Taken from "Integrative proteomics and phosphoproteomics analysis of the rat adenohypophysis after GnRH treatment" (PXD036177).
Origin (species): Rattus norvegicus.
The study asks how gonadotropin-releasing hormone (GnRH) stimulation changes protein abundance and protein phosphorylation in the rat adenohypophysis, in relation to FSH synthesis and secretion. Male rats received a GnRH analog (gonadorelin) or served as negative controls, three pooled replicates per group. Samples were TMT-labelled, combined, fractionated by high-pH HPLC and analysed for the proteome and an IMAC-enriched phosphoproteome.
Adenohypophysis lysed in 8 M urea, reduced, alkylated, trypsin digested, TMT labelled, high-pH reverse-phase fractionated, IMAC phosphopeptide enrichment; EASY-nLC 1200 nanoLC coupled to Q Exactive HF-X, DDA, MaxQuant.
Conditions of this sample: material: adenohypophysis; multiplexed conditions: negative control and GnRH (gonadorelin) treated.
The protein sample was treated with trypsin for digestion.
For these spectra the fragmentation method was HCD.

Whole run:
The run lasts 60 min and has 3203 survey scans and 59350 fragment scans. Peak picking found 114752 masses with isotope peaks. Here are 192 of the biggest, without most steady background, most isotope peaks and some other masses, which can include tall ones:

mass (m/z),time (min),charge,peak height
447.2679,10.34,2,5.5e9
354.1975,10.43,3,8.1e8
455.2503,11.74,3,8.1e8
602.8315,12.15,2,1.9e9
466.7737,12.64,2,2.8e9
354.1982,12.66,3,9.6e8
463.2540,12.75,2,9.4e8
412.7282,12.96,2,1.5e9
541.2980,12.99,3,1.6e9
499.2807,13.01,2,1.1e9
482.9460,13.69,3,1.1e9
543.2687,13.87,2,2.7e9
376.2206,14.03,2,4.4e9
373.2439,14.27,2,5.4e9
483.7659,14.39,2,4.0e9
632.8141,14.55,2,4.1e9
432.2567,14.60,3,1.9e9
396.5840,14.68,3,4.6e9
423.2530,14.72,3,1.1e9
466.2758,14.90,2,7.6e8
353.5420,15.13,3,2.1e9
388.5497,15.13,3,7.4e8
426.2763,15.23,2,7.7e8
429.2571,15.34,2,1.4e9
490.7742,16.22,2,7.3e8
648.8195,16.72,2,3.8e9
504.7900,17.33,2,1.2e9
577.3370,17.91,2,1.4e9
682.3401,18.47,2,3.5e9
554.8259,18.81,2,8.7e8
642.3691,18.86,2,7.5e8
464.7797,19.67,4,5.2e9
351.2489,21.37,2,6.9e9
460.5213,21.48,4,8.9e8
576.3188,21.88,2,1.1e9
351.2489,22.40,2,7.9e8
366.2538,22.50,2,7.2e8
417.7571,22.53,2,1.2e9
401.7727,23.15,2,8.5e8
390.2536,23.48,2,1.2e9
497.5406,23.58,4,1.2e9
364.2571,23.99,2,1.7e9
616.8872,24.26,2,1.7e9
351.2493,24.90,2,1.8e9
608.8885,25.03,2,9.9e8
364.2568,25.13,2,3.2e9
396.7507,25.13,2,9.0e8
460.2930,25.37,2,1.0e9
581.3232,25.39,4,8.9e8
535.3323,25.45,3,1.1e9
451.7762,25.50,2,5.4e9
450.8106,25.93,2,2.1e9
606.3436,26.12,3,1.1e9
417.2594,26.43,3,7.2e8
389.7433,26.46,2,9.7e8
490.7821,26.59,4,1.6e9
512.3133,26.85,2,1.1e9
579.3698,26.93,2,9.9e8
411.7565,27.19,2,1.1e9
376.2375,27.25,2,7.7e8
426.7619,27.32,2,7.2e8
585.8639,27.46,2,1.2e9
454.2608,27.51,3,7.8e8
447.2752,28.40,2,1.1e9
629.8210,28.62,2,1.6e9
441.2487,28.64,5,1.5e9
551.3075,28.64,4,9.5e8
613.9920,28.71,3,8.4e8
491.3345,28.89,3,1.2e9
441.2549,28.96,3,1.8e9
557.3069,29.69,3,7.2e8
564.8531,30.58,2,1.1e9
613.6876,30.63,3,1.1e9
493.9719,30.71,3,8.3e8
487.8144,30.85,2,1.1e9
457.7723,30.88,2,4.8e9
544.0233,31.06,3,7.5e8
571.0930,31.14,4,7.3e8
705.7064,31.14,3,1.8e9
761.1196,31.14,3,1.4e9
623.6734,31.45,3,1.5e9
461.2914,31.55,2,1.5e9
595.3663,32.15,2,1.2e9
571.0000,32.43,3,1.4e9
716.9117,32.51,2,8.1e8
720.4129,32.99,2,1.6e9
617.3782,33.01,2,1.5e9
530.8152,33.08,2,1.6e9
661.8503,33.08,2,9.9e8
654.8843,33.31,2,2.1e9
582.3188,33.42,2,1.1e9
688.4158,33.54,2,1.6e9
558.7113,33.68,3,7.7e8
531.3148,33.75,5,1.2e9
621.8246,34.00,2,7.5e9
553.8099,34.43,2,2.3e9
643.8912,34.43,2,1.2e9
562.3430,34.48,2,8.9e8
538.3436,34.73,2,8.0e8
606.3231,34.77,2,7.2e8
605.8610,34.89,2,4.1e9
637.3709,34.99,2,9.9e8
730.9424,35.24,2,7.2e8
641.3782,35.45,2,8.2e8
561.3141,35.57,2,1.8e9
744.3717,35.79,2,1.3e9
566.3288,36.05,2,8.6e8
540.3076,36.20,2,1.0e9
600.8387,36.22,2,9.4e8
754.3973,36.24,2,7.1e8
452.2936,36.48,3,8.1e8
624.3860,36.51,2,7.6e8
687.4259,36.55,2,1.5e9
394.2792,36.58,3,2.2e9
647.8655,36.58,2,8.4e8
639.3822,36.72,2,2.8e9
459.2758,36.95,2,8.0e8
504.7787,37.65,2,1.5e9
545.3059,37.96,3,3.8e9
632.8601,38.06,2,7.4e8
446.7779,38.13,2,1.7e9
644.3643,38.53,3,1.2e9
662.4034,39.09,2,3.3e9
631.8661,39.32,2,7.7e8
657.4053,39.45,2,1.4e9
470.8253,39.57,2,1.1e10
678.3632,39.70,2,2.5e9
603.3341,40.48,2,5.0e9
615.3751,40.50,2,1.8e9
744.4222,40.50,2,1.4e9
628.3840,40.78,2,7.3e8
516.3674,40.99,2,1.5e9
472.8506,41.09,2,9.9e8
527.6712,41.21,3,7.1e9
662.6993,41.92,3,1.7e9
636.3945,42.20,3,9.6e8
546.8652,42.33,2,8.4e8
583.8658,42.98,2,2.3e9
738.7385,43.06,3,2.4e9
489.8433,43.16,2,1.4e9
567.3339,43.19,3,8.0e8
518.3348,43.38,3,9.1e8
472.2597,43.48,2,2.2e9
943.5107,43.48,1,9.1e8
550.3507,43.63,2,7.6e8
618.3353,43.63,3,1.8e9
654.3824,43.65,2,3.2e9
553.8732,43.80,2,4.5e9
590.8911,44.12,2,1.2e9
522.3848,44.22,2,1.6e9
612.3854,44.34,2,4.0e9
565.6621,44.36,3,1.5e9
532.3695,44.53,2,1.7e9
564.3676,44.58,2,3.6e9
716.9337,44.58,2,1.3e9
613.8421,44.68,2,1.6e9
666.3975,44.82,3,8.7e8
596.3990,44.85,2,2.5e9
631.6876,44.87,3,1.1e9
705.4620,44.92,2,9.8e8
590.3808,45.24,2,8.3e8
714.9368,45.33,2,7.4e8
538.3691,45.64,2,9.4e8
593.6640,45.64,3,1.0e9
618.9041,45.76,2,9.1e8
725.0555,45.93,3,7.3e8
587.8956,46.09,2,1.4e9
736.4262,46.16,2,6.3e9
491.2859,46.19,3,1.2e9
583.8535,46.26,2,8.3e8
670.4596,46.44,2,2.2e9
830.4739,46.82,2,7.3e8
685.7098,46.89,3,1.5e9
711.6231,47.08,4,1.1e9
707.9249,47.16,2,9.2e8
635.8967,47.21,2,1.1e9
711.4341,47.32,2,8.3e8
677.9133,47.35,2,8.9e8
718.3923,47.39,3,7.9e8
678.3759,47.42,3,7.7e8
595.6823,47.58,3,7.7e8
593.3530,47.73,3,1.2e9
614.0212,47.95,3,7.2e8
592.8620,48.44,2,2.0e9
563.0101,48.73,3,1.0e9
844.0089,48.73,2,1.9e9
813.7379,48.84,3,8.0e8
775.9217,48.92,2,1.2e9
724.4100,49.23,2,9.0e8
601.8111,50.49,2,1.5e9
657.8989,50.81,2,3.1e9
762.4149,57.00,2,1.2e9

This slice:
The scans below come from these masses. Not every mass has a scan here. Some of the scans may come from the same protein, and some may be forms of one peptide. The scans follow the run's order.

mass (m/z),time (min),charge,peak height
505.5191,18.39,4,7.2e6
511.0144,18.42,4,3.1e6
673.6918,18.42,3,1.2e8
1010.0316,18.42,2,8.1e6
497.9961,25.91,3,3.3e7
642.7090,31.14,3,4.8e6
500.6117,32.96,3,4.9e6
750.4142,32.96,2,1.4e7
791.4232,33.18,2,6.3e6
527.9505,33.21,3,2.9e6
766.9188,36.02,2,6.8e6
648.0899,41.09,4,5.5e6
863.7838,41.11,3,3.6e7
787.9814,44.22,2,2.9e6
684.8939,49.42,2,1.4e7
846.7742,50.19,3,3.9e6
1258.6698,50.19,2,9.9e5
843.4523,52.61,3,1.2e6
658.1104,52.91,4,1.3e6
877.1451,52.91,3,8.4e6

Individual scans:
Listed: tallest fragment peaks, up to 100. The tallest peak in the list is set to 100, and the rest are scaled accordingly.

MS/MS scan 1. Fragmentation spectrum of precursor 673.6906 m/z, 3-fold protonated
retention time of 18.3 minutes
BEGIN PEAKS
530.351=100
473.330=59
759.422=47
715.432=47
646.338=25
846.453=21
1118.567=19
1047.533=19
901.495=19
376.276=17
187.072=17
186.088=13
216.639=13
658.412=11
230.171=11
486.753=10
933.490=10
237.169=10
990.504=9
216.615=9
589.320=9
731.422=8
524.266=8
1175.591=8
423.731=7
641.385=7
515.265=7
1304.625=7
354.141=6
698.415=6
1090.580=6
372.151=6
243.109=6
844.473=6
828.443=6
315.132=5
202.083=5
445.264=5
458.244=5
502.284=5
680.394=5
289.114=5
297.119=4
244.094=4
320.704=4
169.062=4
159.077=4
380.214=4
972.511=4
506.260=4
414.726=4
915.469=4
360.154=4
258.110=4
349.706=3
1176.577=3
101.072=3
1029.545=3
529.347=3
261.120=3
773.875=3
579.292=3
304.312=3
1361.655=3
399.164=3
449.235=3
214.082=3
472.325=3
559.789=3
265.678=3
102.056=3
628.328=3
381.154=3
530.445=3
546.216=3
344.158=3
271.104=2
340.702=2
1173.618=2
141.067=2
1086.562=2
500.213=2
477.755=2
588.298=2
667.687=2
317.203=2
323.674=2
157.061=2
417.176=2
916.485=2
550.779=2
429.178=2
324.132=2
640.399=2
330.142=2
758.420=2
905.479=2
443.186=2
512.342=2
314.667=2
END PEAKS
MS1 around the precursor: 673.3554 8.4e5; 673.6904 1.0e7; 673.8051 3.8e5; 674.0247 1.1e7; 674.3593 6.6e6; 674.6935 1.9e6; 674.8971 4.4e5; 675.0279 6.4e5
Top candidate: (+229.16)-SQGSGLSSGGAGEGQGPK(+229.16) 0.99
Peak labels:
- imm(Q), 101.07
- imm(E), 102.06
- int. GE-CO, 159.08
- int. GE-H2O, 169.06
- int. QG, 186.09
- int. GE, 187.07
- int. GSG, 202.08
- tag ion, 230.17
- y2^2, 237.17
- int. GQG, 243.11
- int. GEG, 244.09
- int. AGE, 258.11
- y3^2, 265.68
- int. SSGG, 289.11
- int. EGQ-H2O, 297.12
- int. EGQ, 315.13
- b1, 317.20
- int. QGSG, 330.14
- y5-NH3^2, 349.71
- int. GEGQ, 372.15
- y1, 376.28
- b2, 445.26
- y2, 473.33
- b3, 502.28
- y3-H2O, 512.34
- y3, 530.35
- b4, 589.32
- b5-H2O, 628.33
- y4-H2O, 640.40
- y4-NH3, 641.39
- b5, 646.34
- y4, 658.41
- p-H2O^3, 667.69
- y5, 715.43
- a6, 731.42
- b6, 759.42
- b7-H2O, 828.44
- y6, 844.47
- b7, 846.45
- y7, 901.50
- b8-H2O, 915.47
- b8, 933.49
- b9, 990.50
- y9, 1029.55
- b10, 1047.53
- b11, 1118.57
- y11, 1173.62
- b12, 1175.59
- b13, 1304.63
- b14, 1361.66

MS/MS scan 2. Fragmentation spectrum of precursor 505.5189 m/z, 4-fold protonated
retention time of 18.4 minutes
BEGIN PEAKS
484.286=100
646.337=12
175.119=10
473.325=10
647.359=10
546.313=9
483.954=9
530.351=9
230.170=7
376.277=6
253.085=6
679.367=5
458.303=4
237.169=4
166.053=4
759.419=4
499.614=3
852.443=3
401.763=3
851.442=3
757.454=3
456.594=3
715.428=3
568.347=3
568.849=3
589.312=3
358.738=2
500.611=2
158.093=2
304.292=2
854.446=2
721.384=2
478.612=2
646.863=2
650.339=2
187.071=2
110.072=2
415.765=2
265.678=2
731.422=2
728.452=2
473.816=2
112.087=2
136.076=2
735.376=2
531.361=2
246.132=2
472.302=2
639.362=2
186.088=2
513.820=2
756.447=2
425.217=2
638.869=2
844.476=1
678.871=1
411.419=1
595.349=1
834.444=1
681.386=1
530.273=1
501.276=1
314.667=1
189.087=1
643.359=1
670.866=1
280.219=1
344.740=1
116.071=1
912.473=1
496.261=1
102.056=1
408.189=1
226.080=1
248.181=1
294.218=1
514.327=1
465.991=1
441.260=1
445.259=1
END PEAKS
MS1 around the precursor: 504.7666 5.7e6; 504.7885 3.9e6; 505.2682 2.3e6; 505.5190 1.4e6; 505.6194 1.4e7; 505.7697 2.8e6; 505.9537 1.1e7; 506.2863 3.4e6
Same neutral mass as scan 1, at another charge and at about the same time. Recurring here: that scan's b6, y1, y2, y2^2, y3, y3^2, y5 and y6.
Top candidate: (+229.16)-SQGSGLSSGGAGEGQGPK(+229.16) 0.99
Peak labels:
- imm(E), 102.06
- tag ion, 230.17
- y2^2, 237.17
- y3^2, 265.68
- y1, 376.28
- b2, 445.26
- y2, 473.33
- y3, 530.35
- b4, 589.31
- b5, 646.34
- y5, 715.43
- a6, 731.42
- b6, 759.42
- y6, 844.48

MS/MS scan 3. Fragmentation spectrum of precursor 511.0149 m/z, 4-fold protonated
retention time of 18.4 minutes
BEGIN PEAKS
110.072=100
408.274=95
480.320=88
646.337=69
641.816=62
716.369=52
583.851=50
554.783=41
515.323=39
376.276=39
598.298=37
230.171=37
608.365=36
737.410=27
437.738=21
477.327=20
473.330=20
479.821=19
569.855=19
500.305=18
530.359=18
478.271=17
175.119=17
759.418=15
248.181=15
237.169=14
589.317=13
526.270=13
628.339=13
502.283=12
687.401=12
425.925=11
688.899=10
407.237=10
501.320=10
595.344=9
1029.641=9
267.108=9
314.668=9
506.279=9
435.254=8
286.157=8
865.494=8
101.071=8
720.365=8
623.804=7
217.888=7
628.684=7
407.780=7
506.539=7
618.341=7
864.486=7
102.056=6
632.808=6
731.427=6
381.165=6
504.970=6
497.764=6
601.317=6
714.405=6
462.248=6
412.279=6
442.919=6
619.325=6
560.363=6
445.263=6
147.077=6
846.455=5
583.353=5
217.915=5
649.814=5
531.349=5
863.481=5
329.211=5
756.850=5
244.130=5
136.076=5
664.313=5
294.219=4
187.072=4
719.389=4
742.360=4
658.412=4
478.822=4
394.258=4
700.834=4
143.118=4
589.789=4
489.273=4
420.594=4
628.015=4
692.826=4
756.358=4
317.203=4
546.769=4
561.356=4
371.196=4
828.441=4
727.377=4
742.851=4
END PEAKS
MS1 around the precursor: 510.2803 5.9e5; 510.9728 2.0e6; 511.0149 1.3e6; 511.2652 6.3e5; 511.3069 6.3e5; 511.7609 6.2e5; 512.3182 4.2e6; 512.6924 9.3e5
Relative to scan 1, the neutral mass is about 21.98 Da heavier. Recurring here: scan 1's b4, b5, b6, b7, y1, y2, y2^2 and y4.
Top candidate: (+229.16)-SQGSGLSSGGAGEGQGPK(+229.16) + a sodium ion in place of a proton (+21.982 Da) (site open) 0.90
Peak labels:
- imm(Q), 101.07
- tag ion, 230.17
- y2^2, 237.17
- b1, 317.20
- y1, 376.28
- b2, 445.26
- y7^2, 462.25
- y2, 473.33
- y8^2, 497.76
- b3, 502.28
- y9^2, 526.27
- y10^2, 554.78
- b4, 589.32
- y11-NH3^2, 589.79
- y11^2, 598.30
- a5, 618.34
- y12-H2O^2, 632.81
- y12^2, 641.82
- b5, 646.34
- y4, 658.41
- a6, 731.43
- b6, 759.42
- b7-H2O, 828.44
- b7, 846.46

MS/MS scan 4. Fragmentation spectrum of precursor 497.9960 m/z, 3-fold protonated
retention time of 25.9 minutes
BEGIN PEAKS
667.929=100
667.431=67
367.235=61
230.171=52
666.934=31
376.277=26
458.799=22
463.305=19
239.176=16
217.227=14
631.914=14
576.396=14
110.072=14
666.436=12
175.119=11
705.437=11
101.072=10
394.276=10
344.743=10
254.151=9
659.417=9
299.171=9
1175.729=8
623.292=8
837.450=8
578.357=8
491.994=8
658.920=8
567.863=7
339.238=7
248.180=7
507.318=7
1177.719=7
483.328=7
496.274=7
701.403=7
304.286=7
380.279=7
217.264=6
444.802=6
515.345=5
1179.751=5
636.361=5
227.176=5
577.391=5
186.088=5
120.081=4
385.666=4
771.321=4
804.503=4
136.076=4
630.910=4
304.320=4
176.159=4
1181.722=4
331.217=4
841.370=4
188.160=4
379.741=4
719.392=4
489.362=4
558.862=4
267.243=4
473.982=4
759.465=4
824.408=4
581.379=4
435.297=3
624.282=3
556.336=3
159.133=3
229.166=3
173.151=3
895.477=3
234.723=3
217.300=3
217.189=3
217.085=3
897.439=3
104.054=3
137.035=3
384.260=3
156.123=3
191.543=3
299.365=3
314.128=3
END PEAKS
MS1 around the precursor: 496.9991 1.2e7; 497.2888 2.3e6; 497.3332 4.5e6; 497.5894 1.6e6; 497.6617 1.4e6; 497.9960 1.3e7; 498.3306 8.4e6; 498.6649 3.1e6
Top candidate: (+229.16)-TK(+229.16)VEISK(+229.16) 0.99
Peak labels:
- tag ion, 230.17
- b1, 331.22
- b2^2, 344.74
- y1, 376.28
- b3^2, 394.28
- b4^2, 458.80
- y2, 463.31
- p-H2O^3, 491.99
- b5^2, 515.35
- b6^2, 558.86
- y3, 576.40
- y6^2, 581.38
- y4, 705.44
- y5, 804.50

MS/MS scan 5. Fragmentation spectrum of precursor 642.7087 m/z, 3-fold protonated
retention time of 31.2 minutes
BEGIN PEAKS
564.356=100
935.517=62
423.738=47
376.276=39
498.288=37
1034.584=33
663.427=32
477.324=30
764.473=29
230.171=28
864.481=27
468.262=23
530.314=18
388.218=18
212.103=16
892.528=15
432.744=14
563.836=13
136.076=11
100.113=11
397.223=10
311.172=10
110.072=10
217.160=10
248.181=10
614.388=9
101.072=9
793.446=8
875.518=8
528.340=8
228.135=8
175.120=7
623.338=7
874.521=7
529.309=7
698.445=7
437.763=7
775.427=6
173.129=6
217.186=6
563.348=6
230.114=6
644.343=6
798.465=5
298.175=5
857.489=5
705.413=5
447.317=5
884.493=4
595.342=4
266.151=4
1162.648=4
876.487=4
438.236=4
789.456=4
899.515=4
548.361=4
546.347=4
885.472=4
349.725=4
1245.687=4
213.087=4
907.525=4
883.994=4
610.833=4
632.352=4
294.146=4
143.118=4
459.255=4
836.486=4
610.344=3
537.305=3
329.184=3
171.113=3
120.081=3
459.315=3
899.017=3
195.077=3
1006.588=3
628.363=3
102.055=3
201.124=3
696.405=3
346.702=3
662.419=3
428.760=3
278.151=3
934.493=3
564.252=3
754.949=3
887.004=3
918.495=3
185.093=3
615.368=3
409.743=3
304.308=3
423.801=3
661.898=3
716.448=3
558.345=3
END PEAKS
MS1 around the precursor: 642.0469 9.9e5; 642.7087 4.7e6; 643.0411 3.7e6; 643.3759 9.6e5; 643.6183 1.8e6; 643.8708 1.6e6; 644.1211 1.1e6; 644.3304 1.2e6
Top candidate: (+229.16)-PGNPPTAAVQTVSTK(+229.16) 0.99
Peak labels:
- imm(Q), 101.07
- int. AV-CO, 143.12
- int. AV, 171.11
- int. TV-CO, 173.13
- int. TV, 201.12
- int. NP, 212.10
- int. VQ, 228.14
- int. QT, 230.11
- tag ion, 230.17
- int. VQT-H2O, 311.17
- int. VQT, 329.18
- y1, 376.28
- y6-H2O^2, 437.76
- int. PPTAA, 438.24
- y2-H2O, 459.32
- y2, 477.32
- b3, 498.29
- int. PPTAAV, 537.31
- y3-H2O, 546.35
- y3, 564.36
- b4, 595.34
- y4, 663.43
- y5, 764.47
- b6-H2O, 775.43
- b6, 793.45
- a7, 836.49
- b7, 864.48
- y6-H2O, 874.52
- y6-H2O isotope, 875.52
- y6, 892.53
- a8, 907.53
- b8-NH3, 918.50
- b8, 935.52
- a9, 1006.59
- b9, 1034.58
- b10, 1162.65
- b11-H2O, 1245.69

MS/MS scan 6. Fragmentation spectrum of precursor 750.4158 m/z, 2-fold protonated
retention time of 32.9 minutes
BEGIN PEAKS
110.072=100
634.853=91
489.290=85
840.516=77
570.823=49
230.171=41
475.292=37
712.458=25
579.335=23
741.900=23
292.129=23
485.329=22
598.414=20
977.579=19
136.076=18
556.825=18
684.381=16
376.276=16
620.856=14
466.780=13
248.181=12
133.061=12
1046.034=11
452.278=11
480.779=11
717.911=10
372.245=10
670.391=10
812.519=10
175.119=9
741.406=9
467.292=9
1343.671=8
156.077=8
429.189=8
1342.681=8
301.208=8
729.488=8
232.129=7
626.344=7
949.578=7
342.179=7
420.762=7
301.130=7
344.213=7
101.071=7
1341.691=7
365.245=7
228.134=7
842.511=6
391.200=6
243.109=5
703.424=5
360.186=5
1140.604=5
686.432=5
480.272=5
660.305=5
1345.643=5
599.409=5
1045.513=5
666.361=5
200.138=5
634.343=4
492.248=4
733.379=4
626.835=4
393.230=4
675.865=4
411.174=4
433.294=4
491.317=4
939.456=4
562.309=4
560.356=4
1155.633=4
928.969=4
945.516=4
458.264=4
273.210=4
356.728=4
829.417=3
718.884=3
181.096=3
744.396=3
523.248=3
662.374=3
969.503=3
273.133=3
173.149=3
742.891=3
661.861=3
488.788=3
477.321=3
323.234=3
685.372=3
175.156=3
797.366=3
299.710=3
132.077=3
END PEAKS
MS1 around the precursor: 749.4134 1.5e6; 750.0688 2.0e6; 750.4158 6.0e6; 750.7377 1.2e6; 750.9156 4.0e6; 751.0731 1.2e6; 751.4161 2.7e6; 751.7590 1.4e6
Top candidate: (+229.16)-AALLNQHYQVN 0.99
Peak labels:
- imm(Q), 101.07
- imm(H), 110.07
- y1, 133.06
- imm(Y), 136.08
- int. LN-CO, 200.14
- int. LN, 228.13
- tag ion, 230.17
- y2, 232.13
- int. NQ, 243.11
- int. HY-CO, 273.13
- a1, 273.21
- int. YQ, 292.13
- int. HY, 301.13
- b1, 301.21
- y3-H2O, 342.18
- y3, 360.19
- b2, 372.25
- int. YQV, 391.20
- int. QHY, 429.19
- b7-NH3^2, 480.78
- b3, 485.33
- b7^2, 489.29
- y4, 523.25
- b8-NH3^2, 562.31
- b8^2, 570.82
- b4, 598.41
- b9-NH3^2, 626.34
- b9^2, 634.85
- y5, 660.31
- b10^2, 684.38
- b5, 712.46
- p-H2O^2, 741.41
- p-NH3^2, 741.90
- a6, 812.52
- b6, 840.52
- a7, 949.58
- b7, 977.58

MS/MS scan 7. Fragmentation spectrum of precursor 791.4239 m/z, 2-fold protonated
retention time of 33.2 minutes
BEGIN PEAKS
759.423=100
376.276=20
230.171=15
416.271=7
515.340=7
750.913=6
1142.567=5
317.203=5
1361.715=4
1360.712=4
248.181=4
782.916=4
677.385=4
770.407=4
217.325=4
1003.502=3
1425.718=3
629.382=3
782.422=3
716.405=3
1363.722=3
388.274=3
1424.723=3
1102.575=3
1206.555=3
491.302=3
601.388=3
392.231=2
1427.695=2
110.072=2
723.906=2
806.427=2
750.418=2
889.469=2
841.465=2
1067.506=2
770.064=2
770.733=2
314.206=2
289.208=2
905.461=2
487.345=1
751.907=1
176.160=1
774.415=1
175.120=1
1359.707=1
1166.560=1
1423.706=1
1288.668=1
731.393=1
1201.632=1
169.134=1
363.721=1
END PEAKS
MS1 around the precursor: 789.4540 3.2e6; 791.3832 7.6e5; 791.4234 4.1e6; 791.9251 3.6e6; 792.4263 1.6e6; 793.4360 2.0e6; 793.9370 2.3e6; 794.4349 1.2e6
Top candidate: (+229.16)-SVVNM(+15.99)EWDK(+229.16) 0.99
Peak labels:
- tag ion, 230.17
- a1, 289.21
- b1, 317.20
- y1, 376.28
- a2, 388.27
- b2, 416.27
- a3, 487.35
- y2, 491.30
- b3, 515.34
- a4, 601.39
- b4, 629.38
- y3, 677.39
- p-CH4SO^2, 759.42
- p-H2O^2, 782.42
- p-NH3^2, 782.92
- y4, 806.43
- b6-CH4SO, 841.47
- b6, 905.46
- y6-CH4SO, 1003.50
- y6, 1067.51
- y7-CH4SO, 1102.58
- b8-CH4SO, 1142.57

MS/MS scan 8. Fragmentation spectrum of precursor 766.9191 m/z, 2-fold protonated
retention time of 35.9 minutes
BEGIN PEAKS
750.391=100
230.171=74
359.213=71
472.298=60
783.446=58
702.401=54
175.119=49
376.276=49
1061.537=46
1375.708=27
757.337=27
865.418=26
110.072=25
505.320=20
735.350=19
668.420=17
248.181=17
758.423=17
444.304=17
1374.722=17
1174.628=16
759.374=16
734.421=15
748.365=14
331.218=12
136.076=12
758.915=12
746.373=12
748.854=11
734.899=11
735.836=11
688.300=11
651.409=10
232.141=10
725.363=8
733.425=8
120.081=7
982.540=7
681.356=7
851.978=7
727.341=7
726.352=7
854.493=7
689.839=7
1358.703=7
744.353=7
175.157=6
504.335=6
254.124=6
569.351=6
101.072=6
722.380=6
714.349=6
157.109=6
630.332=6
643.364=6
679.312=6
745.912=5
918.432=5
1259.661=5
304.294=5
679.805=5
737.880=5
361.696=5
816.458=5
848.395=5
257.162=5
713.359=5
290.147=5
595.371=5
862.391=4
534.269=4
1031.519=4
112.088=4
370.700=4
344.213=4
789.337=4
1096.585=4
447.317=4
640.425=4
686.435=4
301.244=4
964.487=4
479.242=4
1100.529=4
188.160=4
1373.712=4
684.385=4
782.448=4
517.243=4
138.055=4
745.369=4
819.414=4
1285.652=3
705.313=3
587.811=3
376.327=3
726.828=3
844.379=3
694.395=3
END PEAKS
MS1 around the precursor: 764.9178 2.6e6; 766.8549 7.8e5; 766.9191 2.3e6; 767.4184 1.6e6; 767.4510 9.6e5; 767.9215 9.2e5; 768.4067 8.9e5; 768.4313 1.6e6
Top candidate: (+229.16)-ELPVN(+0.98)AQNYVR 0.99
Peak labels:
- imm(Q), 101.07
- imm(R-NH3), 112.09
- imm(Y), 136.08
- y1-H2O, 157.11
- y1, 175.12
- tag ion, 230.17
- y2-NH3, 257.16
- a1, 331.22
- b1, 359.21
- a2, 444.30
- b2, 472.30
- y4-NH3, 534.27
- b3, 569.35
- y10^2, 587.81
- a4, 640.43
- b4, 668.42
- y6, 750.39
- b5, 783.45
- y7-NH3, 848.40
- y7, 865.42
- y8, 964.49
- b7, 982.54
- y9, 1061.54
- b8, 1096.59
- y10, 1174.63

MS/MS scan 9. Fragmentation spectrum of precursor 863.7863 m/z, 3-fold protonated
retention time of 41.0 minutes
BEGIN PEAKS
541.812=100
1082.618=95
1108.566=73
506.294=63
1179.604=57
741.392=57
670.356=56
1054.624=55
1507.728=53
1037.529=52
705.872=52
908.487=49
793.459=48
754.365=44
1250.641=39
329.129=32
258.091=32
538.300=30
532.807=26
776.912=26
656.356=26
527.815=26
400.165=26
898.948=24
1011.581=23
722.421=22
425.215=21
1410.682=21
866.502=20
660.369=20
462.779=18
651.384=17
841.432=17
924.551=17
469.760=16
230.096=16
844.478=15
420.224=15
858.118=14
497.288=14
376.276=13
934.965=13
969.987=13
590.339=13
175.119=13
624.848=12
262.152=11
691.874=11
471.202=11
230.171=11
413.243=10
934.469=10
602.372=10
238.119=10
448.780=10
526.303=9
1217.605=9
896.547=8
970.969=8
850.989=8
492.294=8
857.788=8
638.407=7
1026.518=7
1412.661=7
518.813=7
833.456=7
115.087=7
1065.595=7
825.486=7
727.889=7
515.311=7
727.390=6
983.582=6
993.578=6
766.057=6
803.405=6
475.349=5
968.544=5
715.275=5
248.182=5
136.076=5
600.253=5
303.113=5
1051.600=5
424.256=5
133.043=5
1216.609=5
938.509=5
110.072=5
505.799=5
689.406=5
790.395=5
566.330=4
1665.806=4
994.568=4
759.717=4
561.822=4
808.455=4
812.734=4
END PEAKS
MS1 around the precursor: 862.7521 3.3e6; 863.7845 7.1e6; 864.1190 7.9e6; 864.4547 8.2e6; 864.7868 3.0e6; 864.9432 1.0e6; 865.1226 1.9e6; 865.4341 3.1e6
Top candidate: (+229.16)-ERPAAAVSAPC(+57.02)AAAEDAAILYSR 0.98
Peak labels:
- imm(C(cam)), 133.04
- imm(Y), 136.08
- y1, 175.12
- int. PC(+57.02)-CO, 230.10
- tag ion, 230.17
- int. PC(+57.02), 258.09
- y2, 262.15
- int. C(+57.02)AA, 303.11
- int. APC(+57.02), 329.13
- int. APC(+57.02)A, 400.17
- b6^2, 413.24
- y3, 425.22
- b7^2, 462.78
- int. PC(+57.02)AAA, 471.20
- b8-H2O^2, 497.29
- b8^2, 506.29
- b2, 515.31
- b9-H2O^2, 532.81
- y4, 538.30
- b9^2, 541.81
- b10^2, 590.34
- y5, 651.38
- b11^2, 670.36
- b12^2, 705.87
- y6, 722.42
- b13^2, 741.39
- y14^2, 754.37
- b14^2, 776.91
- y7, 793.46
- b6-NH3, 808.46
- b6, 825.49
- b15^2, 841.43
- p-H2O^3, 857.79
- p-H2O^3 isotope, 858.12
- b16^2, 898.95
- y8, 908.49
- b7, 924.55
- b17^2, 934.47
- b17^2 isotope, 934.97
- b18^2, 969.99
- a8, 983.58
- b8-H2O, 993.58
- b8, 1011.58
- b19^2, 1026.52
- y9, 1037.53
- a9, 1054.62
- b9-NH3, 1065.60
- b9, 1082.62
- y10, 1108.57
- y11, 1179.60
- y12, 1250.64
- y13, 1410.68
- y14, 1507.73
- y16, 1665.81

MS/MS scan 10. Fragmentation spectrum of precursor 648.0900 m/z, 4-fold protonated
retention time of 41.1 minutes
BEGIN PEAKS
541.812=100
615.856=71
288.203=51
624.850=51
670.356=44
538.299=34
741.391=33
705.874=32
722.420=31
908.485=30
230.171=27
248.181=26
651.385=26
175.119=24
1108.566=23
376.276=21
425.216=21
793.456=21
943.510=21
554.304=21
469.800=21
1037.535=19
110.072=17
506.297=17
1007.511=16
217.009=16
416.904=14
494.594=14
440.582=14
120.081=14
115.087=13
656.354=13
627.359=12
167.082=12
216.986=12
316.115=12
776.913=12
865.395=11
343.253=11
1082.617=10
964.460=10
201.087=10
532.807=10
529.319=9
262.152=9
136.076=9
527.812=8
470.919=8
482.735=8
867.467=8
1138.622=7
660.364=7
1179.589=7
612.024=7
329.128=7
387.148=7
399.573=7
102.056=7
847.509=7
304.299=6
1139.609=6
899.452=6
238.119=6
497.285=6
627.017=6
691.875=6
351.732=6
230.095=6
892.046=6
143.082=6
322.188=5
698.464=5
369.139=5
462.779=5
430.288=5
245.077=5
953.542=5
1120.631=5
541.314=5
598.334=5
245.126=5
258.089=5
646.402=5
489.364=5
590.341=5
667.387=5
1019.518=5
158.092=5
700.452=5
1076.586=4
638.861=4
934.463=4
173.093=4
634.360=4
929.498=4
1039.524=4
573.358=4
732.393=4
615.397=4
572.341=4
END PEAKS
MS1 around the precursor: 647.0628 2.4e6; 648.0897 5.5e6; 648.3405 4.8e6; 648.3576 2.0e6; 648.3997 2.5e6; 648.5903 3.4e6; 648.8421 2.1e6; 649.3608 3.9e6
The same neutral mass as scan 9, in a different charge state and at about the same time. Recurring here: scan 9's y4, y5, y6, y7, y8, y9, y10 and y11.
Top candidate: (+229.16)-ERPAAAVSAPC(+57.02)AAAEDAAILYSR 0.99
Peak labels:
- imm(E), 102.06
- int. AA-CO, 115.09
- imm(Y), 136.08
- int. AA, 143.08
- y1-NH3, 158.09
- int. AE-CO, 173.09
- y1, 175.12
- int. AE, 201.09
- int. PC(+57.02)-CO, 230.10
- tag ion, 230.17
- int. ED, 245.08
- y2-NH3, 245.13
- int. PC(+57.02), 258.09
- y2, 262.15
- int. AED, 316.12
- int. APC(+57.02), 329.13
- y3, 425.22
- b7^2, 462.78
- b8-H2O^2, 497.29
- b8^2, 506.30
- b9-H2O^2, 532.81
- y4, 538.30
- b9^2, 541.81
- b10^2, 590.34
- y5-NH3, 634.36
- y5, 651.39
- b11^2, 670.36
- b12^2, 705.87
- y6, 722.42
- b13-H2O^2, 732.39
- b13^2, 741.39
- b14^2, 776.91
- y7, 793.46
- y8, 908.49
- b17^2, 934.46
- y9-H2O, 1019.52
- y9, 1037.54
- b9, 1082.62
- y10, 1108.57
- y11, 1179.59

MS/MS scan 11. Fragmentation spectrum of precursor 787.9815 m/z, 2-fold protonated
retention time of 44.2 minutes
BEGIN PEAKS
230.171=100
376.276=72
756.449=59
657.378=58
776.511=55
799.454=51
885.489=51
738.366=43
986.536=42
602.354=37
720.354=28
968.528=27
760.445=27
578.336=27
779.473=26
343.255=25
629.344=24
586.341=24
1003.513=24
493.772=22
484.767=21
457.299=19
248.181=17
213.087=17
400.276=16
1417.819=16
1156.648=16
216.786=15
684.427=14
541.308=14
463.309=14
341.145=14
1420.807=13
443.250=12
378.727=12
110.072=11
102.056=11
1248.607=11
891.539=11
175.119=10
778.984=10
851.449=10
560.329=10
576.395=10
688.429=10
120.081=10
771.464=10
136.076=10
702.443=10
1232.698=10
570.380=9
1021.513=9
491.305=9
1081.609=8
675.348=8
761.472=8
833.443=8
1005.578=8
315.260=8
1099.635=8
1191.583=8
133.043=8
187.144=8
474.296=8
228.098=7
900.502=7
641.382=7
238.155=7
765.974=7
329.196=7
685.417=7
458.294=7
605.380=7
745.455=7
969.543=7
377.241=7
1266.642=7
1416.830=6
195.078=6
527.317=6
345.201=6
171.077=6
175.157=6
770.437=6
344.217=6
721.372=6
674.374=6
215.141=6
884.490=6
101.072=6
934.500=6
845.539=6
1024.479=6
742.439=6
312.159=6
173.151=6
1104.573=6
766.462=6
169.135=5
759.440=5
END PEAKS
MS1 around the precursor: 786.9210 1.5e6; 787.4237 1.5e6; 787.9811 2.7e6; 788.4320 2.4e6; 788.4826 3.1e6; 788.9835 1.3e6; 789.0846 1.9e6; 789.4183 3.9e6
Top candidate: (+229.16)-LNLNN(+0.98)TVLSK(+229.16) 0.99
Peak labels:
- tag ion, 230.17
- a1, 315.26
- b1, 343.26
- y1, 376.28
- b2, 457.30
- y2, 463.31
- b3, 570.38
- y3, 576.40
- b4, 684.43
- a5, 771.46
- y5, 776.51
- p-H2O^2, 778.98
- p-NH3^2, 779.47
- b5, 799.45
- y6, 891.54
- b6, 900.50
- y7, 1005.58
- y9, 1232.70

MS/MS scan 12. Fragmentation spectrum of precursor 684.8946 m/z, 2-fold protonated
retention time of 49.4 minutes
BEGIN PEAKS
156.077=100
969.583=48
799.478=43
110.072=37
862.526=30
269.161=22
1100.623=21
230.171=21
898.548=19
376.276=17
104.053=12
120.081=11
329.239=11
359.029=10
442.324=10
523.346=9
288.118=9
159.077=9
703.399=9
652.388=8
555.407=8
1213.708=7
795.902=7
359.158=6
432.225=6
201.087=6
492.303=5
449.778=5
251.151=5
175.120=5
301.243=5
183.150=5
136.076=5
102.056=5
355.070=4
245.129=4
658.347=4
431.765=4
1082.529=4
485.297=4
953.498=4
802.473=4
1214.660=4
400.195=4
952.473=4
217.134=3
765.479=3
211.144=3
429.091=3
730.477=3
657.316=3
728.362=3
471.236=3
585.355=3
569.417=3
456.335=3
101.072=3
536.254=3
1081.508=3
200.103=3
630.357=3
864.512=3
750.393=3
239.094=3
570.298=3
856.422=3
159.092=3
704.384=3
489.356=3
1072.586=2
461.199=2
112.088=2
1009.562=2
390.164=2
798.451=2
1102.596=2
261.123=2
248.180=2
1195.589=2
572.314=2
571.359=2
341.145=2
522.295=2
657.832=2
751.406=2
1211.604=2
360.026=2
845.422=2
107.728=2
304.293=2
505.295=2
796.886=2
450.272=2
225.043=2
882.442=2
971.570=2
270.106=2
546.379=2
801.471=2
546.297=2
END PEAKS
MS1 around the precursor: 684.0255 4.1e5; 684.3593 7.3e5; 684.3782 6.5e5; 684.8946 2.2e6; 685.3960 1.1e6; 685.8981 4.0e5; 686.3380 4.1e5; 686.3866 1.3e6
Top candidate: (+229.16)-VILEDVAMLH 0.99
Peak labels:
- imm(E), 102.06
- imm(M), 104.05
- imm(H), 110.07
- y1, 156.08
- tag ion, 230.17
- y2-H2O, 251.15
- y2, 269.16
- a1, 301.24
- b1, 329.24
- b2, 442.32
- y4, 471.24
- b3, 555.41
- b5, 799.48
- b6, 898.55
- b7, 969.58
- b8, 1100.62
- b9, 1213.71

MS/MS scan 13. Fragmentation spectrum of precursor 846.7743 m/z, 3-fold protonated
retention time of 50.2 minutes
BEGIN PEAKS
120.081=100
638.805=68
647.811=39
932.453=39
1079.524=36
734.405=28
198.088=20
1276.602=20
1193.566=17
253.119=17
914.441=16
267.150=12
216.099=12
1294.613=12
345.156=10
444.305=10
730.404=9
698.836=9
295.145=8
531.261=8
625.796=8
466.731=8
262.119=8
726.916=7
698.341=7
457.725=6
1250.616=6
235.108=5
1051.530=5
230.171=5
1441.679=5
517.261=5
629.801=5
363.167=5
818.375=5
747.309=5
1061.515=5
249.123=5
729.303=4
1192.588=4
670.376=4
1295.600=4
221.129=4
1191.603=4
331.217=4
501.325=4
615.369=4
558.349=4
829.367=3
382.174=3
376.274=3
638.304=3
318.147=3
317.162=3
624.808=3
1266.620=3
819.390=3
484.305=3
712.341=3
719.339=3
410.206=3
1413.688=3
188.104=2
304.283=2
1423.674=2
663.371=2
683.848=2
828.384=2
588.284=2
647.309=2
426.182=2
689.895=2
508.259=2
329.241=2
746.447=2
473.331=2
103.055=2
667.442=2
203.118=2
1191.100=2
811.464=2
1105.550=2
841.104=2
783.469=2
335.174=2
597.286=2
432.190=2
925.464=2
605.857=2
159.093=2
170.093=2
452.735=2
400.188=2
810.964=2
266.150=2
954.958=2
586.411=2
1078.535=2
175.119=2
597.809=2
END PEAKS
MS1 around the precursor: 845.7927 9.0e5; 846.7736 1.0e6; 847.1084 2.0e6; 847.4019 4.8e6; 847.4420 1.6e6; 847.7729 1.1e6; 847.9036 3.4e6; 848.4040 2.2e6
Top candidate: no peptide assigned

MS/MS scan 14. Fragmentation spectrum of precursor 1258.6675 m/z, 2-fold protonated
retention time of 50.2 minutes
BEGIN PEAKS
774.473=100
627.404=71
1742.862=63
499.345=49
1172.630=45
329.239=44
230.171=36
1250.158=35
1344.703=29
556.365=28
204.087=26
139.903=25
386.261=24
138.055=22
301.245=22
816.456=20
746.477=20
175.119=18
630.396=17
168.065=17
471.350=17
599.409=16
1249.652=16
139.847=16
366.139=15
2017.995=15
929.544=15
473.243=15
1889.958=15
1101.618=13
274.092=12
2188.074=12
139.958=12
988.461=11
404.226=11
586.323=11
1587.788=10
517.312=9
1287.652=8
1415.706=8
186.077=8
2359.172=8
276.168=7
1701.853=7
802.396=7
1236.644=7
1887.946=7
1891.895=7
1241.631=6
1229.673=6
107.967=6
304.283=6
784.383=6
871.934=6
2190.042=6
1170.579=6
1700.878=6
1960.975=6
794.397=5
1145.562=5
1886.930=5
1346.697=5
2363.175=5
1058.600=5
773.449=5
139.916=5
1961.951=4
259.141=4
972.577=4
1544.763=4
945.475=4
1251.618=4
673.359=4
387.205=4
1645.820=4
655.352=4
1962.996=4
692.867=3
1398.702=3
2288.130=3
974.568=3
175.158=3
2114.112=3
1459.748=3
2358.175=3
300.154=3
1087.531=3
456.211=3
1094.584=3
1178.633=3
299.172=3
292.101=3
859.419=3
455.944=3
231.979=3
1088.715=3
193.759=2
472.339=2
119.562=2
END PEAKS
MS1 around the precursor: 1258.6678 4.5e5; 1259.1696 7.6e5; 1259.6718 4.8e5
Top candidate: (+229.16)-VGIGAFPTEQDNEIGELLQTR 0.99
Peak labels:
- y1, 175.12
- tag ion, 230.17
- y2-NH3, 259.14
- y2, 276.17
- int. GIGA, 299.17
- int. EIG, 300.15
- a1, 301.25
- b1, 329.24
- b2, 386.26
- y3-NH3, 387.21
- y3, 404.23
- int. PTEQ, 456.21
- a3, 471.35
- b3, 499.35
- y4, 517.31
- b4, 556.37
- a5, 599.41
- b5, 627.40
- y5, 630.40
- a6, 746.48
- b6, 774.47
- y7, 816.46
- y15^2, 871.93
- y8, 929.54
- y16^2, 945.48
- b8, 972.58
- y9, 1058.60
- b9, 1101.62
- y10, 1172.63
- b10, 1229.67
- p-H2O^2, 1249.65
- p-NH3^2, 1250.16
- y11, 1287.65
- b11, 1344.70
- y12-NH3, 1398.70
- y12, 1415.71
- y13, 1544.76
- b13, 1587.79
- y14, 1645.82
- b14, 1700.88
- y15, 1742.86
- b16, 1886.93
- b16 isotope, 1887.95
- y17, 1960.98
- y18, 2018.00
- y20, 2188.07

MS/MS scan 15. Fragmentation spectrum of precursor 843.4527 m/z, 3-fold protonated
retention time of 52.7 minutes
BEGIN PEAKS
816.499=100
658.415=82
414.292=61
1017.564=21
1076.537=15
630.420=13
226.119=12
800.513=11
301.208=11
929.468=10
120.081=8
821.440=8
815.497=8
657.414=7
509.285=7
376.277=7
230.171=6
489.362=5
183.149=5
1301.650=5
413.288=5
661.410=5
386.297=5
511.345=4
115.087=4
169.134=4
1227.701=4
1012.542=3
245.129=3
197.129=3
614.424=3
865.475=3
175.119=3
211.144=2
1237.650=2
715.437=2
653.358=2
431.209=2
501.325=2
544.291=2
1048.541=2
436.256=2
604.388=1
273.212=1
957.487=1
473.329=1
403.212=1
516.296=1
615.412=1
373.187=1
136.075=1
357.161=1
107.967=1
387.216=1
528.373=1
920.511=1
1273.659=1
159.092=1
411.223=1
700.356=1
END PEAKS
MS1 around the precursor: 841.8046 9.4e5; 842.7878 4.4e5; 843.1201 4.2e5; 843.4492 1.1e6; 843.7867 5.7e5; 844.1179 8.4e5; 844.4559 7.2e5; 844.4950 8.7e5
Top candidate: (+229.16)-LM(+15.99)YFEFPQPLPVC(+57.02)GDIK(+229.16) 0.99
Peak labels:
- imm(F), 120.08
- imm(Y), 136.08
- tag ion, 230.17
- int. PVC(+57.02), 357.16
- int. FPQ, 373.19
- y1, 376.28
- y5^2, 411.22
- int. PQPL, 436.26
- y2, 489.36
- y7^2, 509.29
- y3, 604.39
- b3, 653.36
- y4, 661.41
- y5, 821.44
- y6, 920.51
- b5, 929.47
- b6-CH4SO, 1012.54
- y7, 1017.56
- a6, 1048.54
- b6, 1076.54
- y9, 1227.70
- b8-CH4SO, 1237.65
- a8, 1273.66
- b8, 1301.65

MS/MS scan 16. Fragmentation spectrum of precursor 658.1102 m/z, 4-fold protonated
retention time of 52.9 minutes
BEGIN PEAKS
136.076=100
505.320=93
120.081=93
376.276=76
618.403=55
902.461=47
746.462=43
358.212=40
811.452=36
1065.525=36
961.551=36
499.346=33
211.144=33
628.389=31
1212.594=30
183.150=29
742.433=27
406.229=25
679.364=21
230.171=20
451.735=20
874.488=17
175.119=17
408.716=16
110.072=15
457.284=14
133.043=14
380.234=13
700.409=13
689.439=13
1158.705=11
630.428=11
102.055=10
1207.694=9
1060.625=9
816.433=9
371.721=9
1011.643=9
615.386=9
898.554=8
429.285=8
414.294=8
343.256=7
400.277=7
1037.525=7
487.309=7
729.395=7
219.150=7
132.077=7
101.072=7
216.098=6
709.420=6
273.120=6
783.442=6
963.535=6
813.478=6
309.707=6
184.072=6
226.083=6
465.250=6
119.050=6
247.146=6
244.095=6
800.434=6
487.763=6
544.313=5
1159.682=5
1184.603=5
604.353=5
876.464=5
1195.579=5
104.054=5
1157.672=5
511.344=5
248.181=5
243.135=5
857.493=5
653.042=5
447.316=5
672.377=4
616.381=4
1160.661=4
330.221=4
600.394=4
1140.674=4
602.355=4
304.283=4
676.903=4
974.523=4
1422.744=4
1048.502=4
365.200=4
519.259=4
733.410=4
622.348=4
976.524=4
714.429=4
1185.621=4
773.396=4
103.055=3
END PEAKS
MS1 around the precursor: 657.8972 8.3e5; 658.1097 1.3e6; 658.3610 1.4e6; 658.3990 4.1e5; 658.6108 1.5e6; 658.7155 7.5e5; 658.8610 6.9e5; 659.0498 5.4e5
Top candidate: (+229.16)-LGVENC(+57.02)YFPIFVSQGALEK(+229.16) 0.99
Peak labels:
- imm(Q), 101.07
- imm(E), 102.06
- imm(F), 120.08
- imm(C(cam)), 133.04
- imm(Y), 136.08
- int. PI-CO, 183.15
- int. PI, 211.14
- int. SQ, 216.10
- int. FV-CO, 219.15
- int. EN-H2O, 226.08
- tag ion, 230.17
- int. LE, 243.14
- int. EN, 244.10
- int. FV, 247.15
- int. SQG, 273.12
- y3^2, 309.71
- b1, 343.26
- int. FPI, 358.21
- y1, 376.28
- b2, 400.28
- int. PIFV, 457.28
- y2-H2O, 487.31
- b3, 499.35
- y2, 505.32
- int. PIFVS, 544.31
- y3-H2O, 600.39
- y9^2, 604.35
- y3, 618.40
- b4, 628.39
- int. PIFVSQ, 672.38
- y4, 689.44
- y11-H2O^2, 700.41
- y11^2, 709.42
- b5, 742.43
- y5, 746.46
- y6-NH3, 857.49
- b6, 902.46
- y7, 961.55
- a7, 1037.53
- b7-NH3, 1048.50
- y8, 1060.63
- b7, 1065.53
- a8, 1184.60
- b8-NH3, 1195.58
- y9, 1207.69
- b8, 1212.59
- b10, 1422.74

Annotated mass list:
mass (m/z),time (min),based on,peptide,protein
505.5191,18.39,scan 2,(+229.16)-SQGSGLSSGGAGEGQGPK(+229.16),Eprs1
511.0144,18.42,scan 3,(+229.16)-SQGSGLSSGGAGEGQGPK(+229.16) with a sodium ion in place of a proton (+21.982 Da); the site is not settled,Eprs1
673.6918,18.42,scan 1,(+229.16)-SQGSGLSSGGAGEGQGPK(+229.16),Eprs1
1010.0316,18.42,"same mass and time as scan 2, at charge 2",(+229.16)-SQGSGLSSGGAGEGQGPK(+229.16),Eprs1
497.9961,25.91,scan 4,(+229.16)-TK(+229.16)VEISK(+229.16),Eprs1
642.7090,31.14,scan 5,(+229.16)-PGNPPTAAVQTVSTK(+229.16),Eprs1
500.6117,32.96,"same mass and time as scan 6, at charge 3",(+229.16)-AALLNQHYQVN,Eprs1
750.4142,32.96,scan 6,(+229.16)-AALLNQHYQVN,Eprs1
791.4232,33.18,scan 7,(+229.16)-SVVNM(+15.99)EWDK(+229.16),Eprs1
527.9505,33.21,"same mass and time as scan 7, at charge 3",(+229.16)-SVVNM(+15.99)EWDK(+229.16),Eprs1
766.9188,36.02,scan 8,(+229.16)-ELPVN(+0.98)AQNYVR,Adss2
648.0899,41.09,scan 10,(+229.16)-ERPAAAVSAPC(+57.02)AAAEDAAILYSR,Eprs1
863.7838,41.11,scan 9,(+229.16)-ERPAAAVSAPC(+57.02)AAAEDAAILYSR,Eprs1
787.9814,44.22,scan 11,(+229.16)-LNLNN(+0.98)TVLSK(+229.16),Eprs1
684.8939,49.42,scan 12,(+229.16)-VILEDVAMLH,Eprs1
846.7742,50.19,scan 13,unknown,-
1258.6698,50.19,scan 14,(+229.16)-VGIGAFPTEQDNEIGELLQTR,Adss2
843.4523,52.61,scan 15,(+229.16)-LM(+15.99)YFEFPQPLPVC(+57.02)GDIK(+229.16),Pten
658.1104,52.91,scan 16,(+229.16)-LGVENC(+57.02)YFPIFVSQGALEK(+229.16),Eprs1
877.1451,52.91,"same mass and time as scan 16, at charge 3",(+229.16)-LGVENC(+57.02)YFPIFVSQGALEK(+229.16),Eprs1

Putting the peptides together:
- Scans 1, 2, 3, 4, 5, 6, 7, 9, 10, 11, 12 and 16: 9 peptides of Bifunctional glutamate/proline--tRNA ligase (Eprs1, A0A8I6GJ92). These scans cover residues 217-227, 251-260, 426-435, 483-491, 726-732, 741-763, 808-822, 999-1016 and 1078-1096 of its 1519 residues.
- Scans 8 and 14: 2 peptides of Adenylosuccinate synthetase isozyme 2 (Adss2, A6JGD7). These scans cover residues 304-324 and 420-430 of its 456 residues.